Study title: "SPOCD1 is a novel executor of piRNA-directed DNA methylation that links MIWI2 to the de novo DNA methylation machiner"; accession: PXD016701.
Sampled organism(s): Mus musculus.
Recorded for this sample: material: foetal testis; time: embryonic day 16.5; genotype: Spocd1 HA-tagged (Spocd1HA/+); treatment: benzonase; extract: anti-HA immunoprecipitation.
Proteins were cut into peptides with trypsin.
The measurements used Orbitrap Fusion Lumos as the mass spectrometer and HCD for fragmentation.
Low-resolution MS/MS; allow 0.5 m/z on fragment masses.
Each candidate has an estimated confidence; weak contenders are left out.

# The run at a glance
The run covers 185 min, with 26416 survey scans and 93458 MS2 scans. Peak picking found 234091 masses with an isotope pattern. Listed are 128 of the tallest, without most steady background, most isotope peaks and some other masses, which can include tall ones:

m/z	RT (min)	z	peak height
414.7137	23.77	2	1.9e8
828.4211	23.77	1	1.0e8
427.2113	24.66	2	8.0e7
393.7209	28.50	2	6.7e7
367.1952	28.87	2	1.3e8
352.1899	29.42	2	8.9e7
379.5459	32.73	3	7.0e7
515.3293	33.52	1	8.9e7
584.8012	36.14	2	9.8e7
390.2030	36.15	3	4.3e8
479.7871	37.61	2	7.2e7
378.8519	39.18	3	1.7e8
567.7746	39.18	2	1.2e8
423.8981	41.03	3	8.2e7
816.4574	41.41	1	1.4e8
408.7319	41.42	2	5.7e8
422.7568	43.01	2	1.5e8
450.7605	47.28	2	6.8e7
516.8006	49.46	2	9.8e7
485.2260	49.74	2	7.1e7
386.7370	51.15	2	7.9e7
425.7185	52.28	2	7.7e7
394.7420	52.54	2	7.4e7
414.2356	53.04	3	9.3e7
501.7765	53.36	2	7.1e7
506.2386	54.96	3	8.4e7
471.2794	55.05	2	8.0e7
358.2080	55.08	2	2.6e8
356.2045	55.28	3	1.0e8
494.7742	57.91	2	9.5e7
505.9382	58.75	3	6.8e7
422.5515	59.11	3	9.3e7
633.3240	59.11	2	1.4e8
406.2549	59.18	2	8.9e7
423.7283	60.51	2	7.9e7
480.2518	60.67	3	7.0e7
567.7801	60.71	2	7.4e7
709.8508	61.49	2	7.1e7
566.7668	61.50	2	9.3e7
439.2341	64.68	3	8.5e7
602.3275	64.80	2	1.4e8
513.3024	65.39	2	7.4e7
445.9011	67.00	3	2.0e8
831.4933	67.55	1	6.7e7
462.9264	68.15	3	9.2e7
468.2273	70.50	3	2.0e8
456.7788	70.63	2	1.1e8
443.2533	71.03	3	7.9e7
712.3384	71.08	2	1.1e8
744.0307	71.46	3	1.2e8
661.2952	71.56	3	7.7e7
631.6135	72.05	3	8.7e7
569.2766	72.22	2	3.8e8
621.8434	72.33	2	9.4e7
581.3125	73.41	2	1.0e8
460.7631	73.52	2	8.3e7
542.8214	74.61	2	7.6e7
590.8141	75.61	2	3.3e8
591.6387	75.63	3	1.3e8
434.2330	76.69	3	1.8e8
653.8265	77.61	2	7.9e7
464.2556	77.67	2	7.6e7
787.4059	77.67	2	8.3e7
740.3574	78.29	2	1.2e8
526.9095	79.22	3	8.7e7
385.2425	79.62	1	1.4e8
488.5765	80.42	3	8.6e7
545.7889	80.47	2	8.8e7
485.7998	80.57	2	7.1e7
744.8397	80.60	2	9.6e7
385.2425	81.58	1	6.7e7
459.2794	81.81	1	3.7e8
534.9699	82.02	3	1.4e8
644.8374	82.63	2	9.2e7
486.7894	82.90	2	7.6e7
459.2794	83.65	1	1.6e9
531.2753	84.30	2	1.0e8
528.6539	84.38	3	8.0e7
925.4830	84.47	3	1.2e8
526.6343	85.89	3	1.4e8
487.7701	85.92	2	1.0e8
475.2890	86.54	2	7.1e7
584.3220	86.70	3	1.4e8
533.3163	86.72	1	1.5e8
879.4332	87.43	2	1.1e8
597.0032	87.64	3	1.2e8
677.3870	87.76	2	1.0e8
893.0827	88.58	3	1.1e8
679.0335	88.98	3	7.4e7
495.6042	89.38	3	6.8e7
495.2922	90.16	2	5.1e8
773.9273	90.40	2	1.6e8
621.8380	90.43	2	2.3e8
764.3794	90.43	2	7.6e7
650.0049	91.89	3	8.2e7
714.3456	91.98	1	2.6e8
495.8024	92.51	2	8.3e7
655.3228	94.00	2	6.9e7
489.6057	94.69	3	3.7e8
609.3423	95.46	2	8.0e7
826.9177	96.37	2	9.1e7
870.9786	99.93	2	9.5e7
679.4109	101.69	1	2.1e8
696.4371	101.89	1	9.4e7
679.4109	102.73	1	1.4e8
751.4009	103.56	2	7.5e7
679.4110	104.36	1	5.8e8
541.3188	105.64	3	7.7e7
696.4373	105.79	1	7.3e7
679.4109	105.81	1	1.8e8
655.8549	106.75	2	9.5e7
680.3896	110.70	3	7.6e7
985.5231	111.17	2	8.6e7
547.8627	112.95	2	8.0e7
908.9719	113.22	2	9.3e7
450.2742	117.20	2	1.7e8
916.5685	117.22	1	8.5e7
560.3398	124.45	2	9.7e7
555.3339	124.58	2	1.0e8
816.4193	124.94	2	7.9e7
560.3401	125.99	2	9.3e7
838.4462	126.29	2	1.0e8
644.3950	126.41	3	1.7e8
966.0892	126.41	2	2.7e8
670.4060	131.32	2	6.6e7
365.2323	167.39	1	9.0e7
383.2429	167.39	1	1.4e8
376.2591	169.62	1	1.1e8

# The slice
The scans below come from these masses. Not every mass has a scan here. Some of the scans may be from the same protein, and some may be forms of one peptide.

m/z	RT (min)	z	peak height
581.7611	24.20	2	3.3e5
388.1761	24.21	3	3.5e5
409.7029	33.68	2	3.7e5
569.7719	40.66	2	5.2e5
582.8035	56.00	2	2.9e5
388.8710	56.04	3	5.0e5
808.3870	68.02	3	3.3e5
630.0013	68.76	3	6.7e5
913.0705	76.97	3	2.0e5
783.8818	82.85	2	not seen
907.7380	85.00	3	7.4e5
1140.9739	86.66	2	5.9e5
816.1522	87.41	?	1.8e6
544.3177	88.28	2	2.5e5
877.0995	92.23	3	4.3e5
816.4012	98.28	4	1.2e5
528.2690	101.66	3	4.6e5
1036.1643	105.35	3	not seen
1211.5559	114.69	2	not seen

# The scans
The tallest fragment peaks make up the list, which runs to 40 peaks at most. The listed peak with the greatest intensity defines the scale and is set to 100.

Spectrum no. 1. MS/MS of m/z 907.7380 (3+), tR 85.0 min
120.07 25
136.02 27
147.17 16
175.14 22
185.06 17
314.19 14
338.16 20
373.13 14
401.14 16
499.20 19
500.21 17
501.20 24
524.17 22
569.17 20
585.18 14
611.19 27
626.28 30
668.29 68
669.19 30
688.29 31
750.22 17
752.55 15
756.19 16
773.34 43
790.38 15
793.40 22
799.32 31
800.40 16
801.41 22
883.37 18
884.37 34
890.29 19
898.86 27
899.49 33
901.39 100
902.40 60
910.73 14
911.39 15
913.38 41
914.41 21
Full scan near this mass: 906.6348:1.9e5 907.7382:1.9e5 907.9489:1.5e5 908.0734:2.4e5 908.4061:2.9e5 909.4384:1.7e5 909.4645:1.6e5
Fragment matches:
  175.14 y1 +R
  338.16 y2 +Y
  524.17 y3 +W
  611.19 y4 +S
  668.29 y5 +G
  799.32 y6 +M
  913.38 y7 +N
  910.73 y16^2
  314.19 b3 +KAN
  401.14 b4 +S
  569.17 b6 +PA
  626.28 b7 +G
  773.34 b8 +F
  901.39 b9 +Q
  883.37 b9-H2O
  884.37 b9-NH3
  752.55 b15-H2O^2
  373.13 a4
  688.29 b14-H2O^2 or b14-NH3^2
  120.07 immonium F
  136.02 immonium Y
  669.19 y5 13C
  800.40 y6 13C
  902.40 b9 13C
  914.41 y7 13C
Best match: KANSPAGFQPSYGSEEGTNMGSWYR [99%]

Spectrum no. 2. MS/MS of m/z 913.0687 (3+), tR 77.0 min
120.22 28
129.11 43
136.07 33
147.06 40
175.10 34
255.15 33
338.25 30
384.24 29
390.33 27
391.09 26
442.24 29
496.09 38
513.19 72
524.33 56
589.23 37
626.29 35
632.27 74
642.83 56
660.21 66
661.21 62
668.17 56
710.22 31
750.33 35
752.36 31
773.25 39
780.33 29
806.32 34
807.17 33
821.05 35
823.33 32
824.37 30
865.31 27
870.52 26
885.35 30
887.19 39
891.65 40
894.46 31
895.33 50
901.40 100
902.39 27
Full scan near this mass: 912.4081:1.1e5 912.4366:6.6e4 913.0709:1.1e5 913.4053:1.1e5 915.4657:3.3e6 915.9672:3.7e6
Against scan 1, the neutral mass is about 15.99 Da heavier. The peaks in common include scan 1's b7, b8, b9, y1, y2, y3 and y5.
Fragment matches:
  175.10 y1 +R
  338.25 y2 +Y
  524.33 y3 +W
  668.17 y5 +GS
  870.52 y15^2
  626.29 b7
  773.25 b8 +F
  901.40 b9 +Q
  384.24 b4-NH3
  442.24 b9-H2O^2
  120.22 immonium F
  136.07 immonium Y
  902.39 b9 13C
Best match: KANSPAGFQPSYGSEEGTNM[Oxidation]GSWYR [90%]

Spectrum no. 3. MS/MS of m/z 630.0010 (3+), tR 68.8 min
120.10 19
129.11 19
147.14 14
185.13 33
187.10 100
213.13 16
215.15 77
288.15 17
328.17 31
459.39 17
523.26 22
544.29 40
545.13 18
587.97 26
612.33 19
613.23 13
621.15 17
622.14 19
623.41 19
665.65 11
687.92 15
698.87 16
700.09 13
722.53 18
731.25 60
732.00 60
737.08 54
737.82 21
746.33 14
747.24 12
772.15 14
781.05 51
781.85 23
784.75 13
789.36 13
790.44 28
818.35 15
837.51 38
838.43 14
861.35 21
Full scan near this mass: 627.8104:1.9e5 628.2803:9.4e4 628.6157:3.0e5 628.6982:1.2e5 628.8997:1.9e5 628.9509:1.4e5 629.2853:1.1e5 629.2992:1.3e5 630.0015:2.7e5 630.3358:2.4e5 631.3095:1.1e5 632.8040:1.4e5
Fragment matches:
  147.14 y1 +K
  746.33 y7
  861.35 y8 +N[Deamidated]
  544.29 y10^2 +PE
  587.97 y11^2 +S
  623.41 y12^2 +A
  687.92 y13^2 +E
  731.25 y14^2 +S
  781.05 y15^2 +V
  837.51 y16^2 +I
  215.15 b2 +TL
  328.17 b3 +I
  129.11 y1-H2O
  722.53 y14-H2O^2
  187.10 a2
Best match: TLIVSEASPEN[Deamidated]GKESVVK [90%]

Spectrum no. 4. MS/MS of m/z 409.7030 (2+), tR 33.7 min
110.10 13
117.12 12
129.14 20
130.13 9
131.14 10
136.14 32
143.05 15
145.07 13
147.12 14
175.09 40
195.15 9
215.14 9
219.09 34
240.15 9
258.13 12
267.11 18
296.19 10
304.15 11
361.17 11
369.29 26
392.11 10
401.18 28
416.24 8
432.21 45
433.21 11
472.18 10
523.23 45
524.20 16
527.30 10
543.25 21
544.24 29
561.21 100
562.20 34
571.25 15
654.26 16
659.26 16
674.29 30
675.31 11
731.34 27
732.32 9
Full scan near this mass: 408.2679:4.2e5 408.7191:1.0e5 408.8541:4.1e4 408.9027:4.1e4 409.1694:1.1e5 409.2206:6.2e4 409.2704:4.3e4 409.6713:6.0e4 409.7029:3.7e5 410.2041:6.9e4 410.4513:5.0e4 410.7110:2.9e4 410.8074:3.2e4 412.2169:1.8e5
Fragment matches:
  175.09 y1 +R
  304.15 y2 +E
  432.21 y3 +Q
  561.21 y4 +E
  674.29 y5 +L
  731.34 y6 +G
  145.07 b2 +SG
  258.13 b3 +L
  543.25 y4-H2O
  544.24 y4-NH3
  240.15 b3-H2O
  117.12 a2
  433.21 y3 13C
  562.20 y4 13C
  675.31 y5 13C
  732.32 y6 13C
Best match: SGLEQER [99%]

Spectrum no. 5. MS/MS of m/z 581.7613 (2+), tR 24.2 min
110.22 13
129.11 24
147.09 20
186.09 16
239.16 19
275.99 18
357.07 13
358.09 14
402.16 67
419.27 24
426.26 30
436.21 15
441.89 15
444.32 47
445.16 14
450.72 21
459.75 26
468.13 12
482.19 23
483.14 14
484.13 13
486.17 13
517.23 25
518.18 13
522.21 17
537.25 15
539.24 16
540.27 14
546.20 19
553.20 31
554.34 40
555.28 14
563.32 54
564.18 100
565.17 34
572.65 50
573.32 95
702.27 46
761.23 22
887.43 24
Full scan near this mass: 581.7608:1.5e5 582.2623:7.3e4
Fragment matches:
  147.09 y1 +K
  402.16 y4 +PGT
  702.27 y7 +GNE
  887.43 y9 +GK
  444.32 y9^2
  275.99 b2 +C[Carbamidomethyl]D
  518.18 b5 +GKG
  761.23 b7 +NE
  129.11 y1-H2O
  572.65 parent-H2O^2
Best match: C[Carbamidomethyl]DGKGNEPGTK [99%]

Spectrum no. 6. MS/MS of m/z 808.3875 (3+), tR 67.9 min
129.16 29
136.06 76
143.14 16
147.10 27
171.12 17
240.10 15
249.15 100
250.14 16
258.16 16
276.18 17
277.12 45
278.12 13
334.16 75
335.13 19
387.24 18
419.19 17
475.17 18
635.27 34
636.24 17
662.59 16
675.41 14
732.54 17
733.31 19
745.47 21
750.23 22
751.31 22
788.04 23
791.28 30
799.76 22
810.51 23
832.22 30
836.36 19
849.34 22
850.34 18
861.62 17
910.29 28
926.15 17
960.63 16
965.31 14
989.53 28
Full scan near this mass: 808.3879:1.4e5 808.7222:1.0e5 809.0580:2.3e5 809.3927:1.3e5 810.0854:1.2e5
Fragment matches:
  147.10 y1 +K
  276.18 y2 +E
  475.17 y4 +AQ
  635.27 y5 +C[Carbamidomethyl]
  750.23 y6 +D
  849.34 y7 +V
  732.54 y12^2
  832.22 y14^2 +AQ
  910.29 y16^2 +GV
  277.12 b2 +LY
  334.16 b3 +G
  788.04 b15^2
  129.16 y1-H2O
  258.16 y2-H2O
  387.24 y3-NH3
  249.15 a2
  419.19 a4
  733.31 y6-NH3 or a8
  960.63 y17^2 or b10
  136.06 immonium Y
  636.24 y5 13C
Best match: LYGLGTGVAQKQNEDVDC[Carbamidomethyl]AQEK [99%]

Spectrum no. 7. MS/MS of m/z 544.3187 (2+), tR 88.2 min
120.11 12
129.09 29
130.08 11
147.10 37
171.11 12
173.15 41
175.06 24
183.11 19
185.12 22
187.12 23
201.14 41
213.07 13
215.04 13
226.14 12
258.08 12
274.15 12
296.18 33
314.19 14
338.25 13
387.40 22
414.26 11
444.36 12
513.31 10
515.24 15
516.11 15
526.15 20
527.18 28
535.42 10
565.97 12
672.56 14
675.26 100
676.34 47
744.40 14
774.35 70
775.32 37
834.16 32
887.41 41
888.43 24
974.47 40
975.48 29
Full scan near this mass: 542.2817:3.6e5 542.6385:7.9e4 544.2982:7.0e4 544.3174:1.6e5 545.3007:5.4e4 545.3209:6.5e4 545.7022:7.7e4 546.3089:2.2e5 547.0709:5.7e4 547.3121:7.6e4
Fragment matches:
  175.06 y1 +R
  274.15 y2 +V
  515.24 y4 +QI
  258.08 y4^2
  675.26 y5 +C[Carbamidomethyl]
  338.25 y5^2
  774.35 y6 +V
  887.41 y7 +L
  444.36 y7^2
  974.47 y8 +S
  201.14 b2 +IS
  314.19 b3 +L
  183.11 b2-H2O
  296.18 b3-H2O
  173.15 a2
  535.42 parent-H2O^2
  676.34 y5 13C
  775.32 y6 13C
  888.43 y7 13C
  975.48 y8 13C
Best match: ISLVC[Carbamidomethyl]QIVR [99%]

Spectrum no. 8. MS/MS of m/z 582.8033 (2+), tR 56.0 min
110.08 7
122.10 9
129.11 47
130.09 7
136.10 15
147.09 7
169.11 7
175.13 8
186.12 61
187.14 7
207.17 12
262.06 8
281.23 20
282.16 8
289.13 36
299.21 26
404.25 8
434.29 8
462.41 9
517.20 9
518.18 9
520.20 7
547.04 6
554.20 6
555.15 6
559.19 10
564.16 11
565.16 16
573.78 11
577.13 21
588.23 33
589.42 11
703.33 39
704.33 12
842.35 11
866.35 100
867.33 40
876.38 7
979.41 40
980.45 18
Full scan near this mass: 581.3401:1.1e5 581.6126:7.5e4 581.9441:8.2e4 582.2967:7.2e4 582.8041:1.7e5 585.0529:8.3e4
Fragment matches:
  175.13 y1 +R
  289.13 y2 +N
  404.25 y3 +D
  517.20 y4 +L
  588.23 y5 +A
  703.33 y6 +D
  866.35 y7 +Y
  979.41 y8 +I
  554.20 y9^2 +K
  186.12 b2 +GK
  299.21 b3 +I
  462.41 b4 +Y
  577.13 b5 +D
  876.38 b8 +ALD
  169.11 b2-NH3
  281.23 b3-H2O
  559.19 b5-H2O
  434.29 a4
  573.78 parent-H2O^2
  136.10 immonium Y
  589.42 y5 13C
  704.33 y6 13C
  867.33 y7 13C
  980.45 y8 13C
Best match: GKIYDALDNR [99%]

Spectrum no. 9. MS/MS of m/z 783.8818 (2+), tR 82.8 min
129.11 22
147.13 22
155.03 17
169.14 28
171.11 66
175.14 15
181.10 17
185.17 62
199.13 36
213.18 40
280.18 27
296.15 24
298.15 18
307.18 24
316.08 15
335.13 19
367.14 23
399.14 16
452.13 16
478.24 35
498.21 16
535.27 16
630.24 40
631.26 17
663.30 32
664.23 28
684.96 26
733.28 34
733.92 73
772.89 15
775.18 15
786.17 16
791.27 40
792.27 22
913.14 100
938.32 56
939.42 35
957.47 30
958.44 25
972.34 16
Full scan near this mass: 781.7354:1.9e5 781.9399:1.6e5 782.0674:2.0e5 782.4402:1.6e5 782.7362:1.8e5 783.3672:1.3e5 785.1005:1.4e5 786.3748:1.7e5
Fragment matches:
  175.14 y1 +R
  335.13 y2 +C[Carbamidomethyl]
  535.27 y4 +AE
  663.30 y5 +Q
  791.27 y6 +Q
  938.32 y7 +F
  213.18 b2 +IV
  498.21 b5-H2O
  185.17 a2
  775.18 parent-H2O^2
  792.27 y6 13C
  939.42 y7 13C
Best match: IVESSLFQQAEC[Carbamidomethyl]R [99%]

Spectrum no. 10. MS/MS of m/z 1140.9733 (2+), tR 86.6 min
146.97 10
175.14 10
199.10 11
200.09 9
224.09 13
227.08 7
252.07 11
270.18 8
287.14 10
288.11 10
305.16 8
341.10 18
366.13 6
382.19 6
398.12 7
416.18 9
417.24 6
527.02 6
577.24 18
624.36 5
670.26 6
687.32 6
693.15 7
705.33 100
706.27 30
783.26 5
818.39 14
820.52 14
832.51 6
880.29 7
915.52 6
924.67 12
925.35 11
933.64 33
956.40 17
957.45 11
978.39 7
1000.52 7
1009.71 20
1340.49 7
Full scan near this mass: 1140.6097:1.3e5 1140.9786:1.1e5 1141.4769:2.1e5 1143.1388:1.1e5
Fragment matches:
  175.14 y1 +R
  417.24 y3 +EL
  577.24 y4 +C[Carbamidomethyl]
  705.33 y5 +Q
  818.39 y6 +I
  978.39 y7 +C[Carbamidomethyl]
  670.26 y10^2 +SC[Carbamidomethyl]N
  820.52 y12^2 +NW
  933.64 y14^2 +PE
  416.18 b4
  687.32 y5-H2O
  199.10 b2-H2O
  398.12 b4-H2O
  624.36 b6-H2O
  925.35 b8-NH3
  270.18 y2-H2O or b3-H2O
  288.11 b3 or y2
  706.27 y5 13C
Best match: ESAQPENWSC[Carbamidomethyl]NC[Carbamidomethyl]IQC[Carbamidomethyl]ELR [99%]

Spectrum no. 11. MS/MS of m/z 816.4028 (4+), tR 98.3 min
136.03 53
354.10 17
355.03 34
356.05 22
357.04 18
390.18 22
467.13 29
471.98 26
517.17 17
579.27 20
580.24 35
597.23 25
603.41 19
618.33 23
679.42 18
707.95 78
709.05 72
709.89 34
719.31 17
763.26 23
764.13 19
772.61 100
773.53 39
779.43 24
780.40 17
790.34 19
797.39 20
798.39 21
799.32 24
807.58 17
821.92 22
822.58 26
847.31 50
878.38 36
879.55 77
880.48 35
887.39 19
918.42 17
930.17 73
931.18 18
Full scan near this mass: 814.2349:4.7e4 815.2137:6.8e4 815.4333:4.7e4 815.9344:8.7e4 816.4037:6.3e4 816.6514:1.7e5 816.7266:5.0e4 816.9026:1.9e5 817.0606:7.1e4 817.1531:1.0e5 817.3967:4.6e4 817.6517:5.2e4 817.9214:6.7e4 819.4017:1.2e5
Fragment matches:
  887.39 y8
  679.42 y13^2
  707.95 y14^2 +G
  772.61 y15^2 +E
  821.92 y16^2 +V
  879.55 y17^2 +D
  930.17 y18^2 +T
  597.23 b5
  797.39 b7 +LS
  354.10 b3-NH3
  467.13 b4-NH3
  779.43 b7-H2O
  579.27 b5-H2O or y11^2
  136.03 immonium Y
Best match: QQNLILSYAEDETDVEGTVNGVTHTSTGKR [90%]

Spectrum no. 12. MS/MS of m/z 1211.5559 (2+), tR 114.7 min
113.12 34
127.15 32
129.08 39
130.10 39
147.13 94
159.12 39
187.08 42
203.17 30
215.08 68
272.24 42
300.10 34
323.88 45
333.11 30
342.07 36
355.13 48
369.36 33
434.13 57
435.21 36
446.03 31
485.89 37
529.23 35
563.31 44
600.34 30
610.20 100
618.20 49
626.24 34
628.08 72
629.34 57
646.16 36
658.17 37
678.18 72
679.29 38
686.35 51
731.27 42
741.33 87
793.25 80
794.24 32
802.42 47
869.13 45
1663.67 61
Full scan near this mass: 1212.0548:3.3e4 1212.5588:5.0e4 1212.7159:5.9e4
Fragment matches:
  147.13 y1 +K
  333.11 y3 +GE
  434.13 y4 +T
  563.31 y5 +E
  678.18 y6 +D
  793.25 y7 +D
  1663.67 y15
  215.08 b2 +TI
  646.16 b6
  129.08 y1-H2O
  355.13 b4-H2O
  741.33 b7-H2O
  187.08 a2
  159.12 immonium W
  679.29 y6 13C
  794.24 y7 13C
Best match: TITGSWLWAAEEGNIDDETGEK [90%]

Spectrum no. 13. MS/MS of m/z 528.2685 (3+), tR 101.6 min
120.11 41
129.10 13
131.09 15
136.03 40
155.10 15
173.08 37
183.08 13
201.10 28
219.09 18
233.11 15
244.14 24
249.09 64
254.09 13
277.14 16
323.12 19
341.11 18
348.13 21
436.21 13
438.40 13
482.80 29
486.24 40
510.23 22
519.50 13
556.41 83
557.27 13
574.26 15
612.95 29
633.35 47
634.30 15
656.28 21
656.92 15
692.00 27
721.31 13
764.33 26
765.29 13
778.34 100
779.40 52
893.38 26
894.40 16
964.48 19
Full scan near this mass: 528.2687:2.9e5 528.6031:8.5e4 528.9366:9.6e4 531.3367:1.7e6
Fragment matches:
  486.24 y5
  633.35 y6 +F
  764.33 y7 +M
  893.38 y8 +E
  964.48 y9 +A
  482.80 y9^2
  556.41 y10^2 +F
  612.95 y11^2 +L
  656.28 y12^2 +S
  692.00 y13^2 +A
  201.10 b2 +EA
  129.10 y1-H2O
  183.08 b2-H2O
  254.09 b3-H2O
  341.11 b4-H2O
  173.08 a2
  244.14 y2 or a3
  120.11 immonium F
  634.30 y6 13C
  765.29 y7 13C
  894.40 y8 13C
Best match: EAASLFAEMFGGKPK [99%]

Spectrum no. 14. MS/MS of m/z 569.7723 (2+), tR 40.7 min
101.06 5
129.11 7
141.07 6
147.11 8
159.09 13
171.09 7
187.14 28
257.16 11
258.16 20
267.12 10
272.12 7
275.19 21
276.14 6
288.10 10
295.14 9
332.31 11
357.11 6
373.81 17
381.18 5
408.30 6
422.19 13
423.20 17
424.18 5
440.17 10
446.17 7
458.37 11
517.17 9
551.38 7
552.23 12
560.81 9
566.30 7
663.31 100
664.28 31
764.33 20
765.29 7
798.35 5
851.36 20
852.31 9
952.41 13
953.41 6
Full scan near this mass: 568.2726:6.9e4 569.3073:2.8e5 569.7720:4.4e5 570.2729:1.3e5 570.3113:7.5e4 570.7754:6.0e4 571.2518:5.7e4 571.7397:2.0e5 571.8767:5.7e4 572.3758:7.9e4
Fragment matches:
  147.11 y1 +K
  381.18 y3 +YA
  566.30 y6 +GGA
  663.31 y7 +P
  332.31 y7^2
  764.33 y8 +T
  851.36 y9 +S
  952.41 y10 +T
  187.14 b2 +GE
  288.10 b3 +T
  129.11 y1-H2O
  373.81 y8-H2O^2
  357.11 b4-H2O
  159.09 a2
  560.81 parent-H2O^2
  664.28 y7 13C
  765.29 y8 13C
  852.31 y9 13C
  953.41 y10 13C
Best match: GETSTPGGAYAK [99%]

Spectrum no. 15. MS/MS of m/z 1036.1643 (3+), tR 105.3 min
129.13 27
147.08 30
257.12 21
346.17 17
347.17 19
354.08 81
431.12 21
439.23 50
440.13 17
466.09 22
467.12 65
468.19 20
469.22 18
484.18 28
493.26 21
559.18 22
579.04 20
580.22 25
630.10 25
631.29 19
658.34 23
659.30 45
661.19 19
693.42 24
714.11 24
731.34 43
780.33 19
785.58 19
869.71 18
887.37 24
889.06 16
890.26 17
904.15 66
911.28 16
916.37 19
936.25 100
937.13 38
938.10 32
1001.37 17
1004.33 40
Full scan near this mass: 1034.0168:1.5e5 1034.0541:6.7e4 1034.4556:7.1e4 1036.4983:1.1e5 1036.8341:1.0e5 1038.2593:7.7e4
Fragment matches:
  147.08 y1 +K
  493.26 y5
  731.34 y7 +TH
  887.37 y9 +GV
  1001.37 y10 +N
  257.12 b2 +QQ
  484.18 b4 +NL
  1004.33 b18^2
  354.08 b3-NH3
  580.22 b5-NH3
  693.42 b6-NH3
  780.33 b7-NH3
  129.13 y1-H2O or b2^2
Best match: QQNLILSYAEDETDVEGTVNGVTHTSTGK [90%]

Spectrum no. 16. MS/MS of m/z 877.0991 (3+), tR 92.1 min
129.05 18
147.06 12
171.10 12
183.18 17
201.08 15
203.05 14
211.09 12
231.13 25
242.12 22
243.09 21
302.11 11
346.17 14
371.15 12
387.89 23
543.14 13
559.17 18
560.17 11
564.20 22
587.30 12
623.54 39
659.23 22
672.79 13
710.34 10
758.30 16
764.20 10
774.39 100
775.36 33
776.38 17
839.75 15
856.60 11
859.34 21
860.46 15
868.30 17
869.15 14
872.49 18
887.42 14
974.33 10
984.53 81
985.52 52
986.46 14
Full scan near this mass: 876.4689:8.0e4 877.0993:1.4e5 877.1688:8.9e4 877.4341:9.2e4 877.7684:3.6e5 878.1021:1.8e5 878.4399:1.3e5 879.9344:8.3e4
Fragment matches:
  147.06 y1 +K
  346.17 y4 +AGA
  564.20 y6 +SM
  774.39 y8 +PL
  387.89 y8^2
  887.42 y9 +L
  984.53 y10 +P
  129.05 b2 +GA
  242.12 b3 +L
  371.15 b4 +E
  587.30 b6 +SE
  859.34 b9 +KSG
  623.54 b12^2 +PC[Carbamidomethyl]E
  672.79 b13^2 +V
  201.08 y2-NH3
  775.36 y8 13C
  985.52 y10 13C
Best match: GALESEKSGPC[Carbamidomethyl]EVAETPLPLSMAGAK [99%]

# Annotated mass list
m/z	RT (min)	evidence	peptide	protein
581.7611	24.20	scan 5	C[Carbamidomethyl]DGKGNEPGTK	Dnaja3
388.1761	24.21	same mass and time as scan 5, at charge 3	C[Carbamidomethyl]DGKGNEPGTK	Dnaja3
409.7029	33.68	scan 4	SGLEQER	Ccdc9
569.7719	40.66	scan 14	GETSTPGGAYAK	Gprasp1
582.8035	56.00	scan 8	GKIYDALDNR	Cdc16
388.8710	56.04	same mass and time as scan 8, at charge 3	GKIYDALDNR	Cdc16
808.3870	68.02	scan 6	LYGLGTGVAQKQNEDVDC[Carbamidomethyl]AQEK	Cnot8
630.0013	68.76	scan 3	TLIVSEASPEN[Deamidated]GKESVVK	Gprasp1
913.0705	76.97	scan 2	KANSPAGFQPSYGSEEGTNM[Oxidation]GSWYR	Gprasp1
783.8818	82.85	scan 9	IVESSLFQQAEC[Carbamidomethyl]R	Dock5
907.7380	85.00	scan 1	KANSPAGFQPSYGSEEGTNMGSWYR	Gprasp1
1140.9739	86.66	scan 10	ESAQPENWSC[Carbamidomethyl]NC[Carbamidomethyl]IQC[Carbamidomethyl]ELR	Gprasp1
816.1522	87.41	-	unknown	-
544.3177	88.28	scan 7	ISLVC[Carbamidomethyl]QIVR	Dock5
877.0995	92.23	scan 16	GALESEKSGPC[Carbamidomethyl]EVAETPLPLSMAGAK	Rsf1
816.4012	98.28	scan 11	QQNLILSYAEDETDVEGTVNGVTHTSTGKR	a variant or close relative of Dnaja3
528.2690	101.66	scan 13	EAASLFAEMFGGKPK	Gprasp1
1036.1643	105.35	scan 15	QQNLILSYAEDETDVEGTVNGVTHTSTGK	a variant or close relative of Dnaja3
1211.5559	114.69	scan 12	TITGSWLWAAEEGNIDDETGEK	Gprasp1

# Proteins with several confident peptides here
- Scans 1, 2, 3, 10, 12, 13 and 14: 6 peptides of G-protein coupled receptor-associated sorting protein 1 (Gprasp1, Q5U4C1). These scans cover residues 64-75, 150-174, 713-734, 916-933, 1033-1047 and 1083-1100 of its 1347 residues.
- Scans 5, 11 and 15: 3 peptides of DnaJ homolog subfamily A member 3, mitochondrial (Dnaja3, Q99M87) or of its close relatives.
- Scans 7 and 9: 2 peptides of Dedicator of cytokinesis protein 5 (Dock5, B2RY04). These scans cover residues 294-302 and 863-875 of its 1868 residues.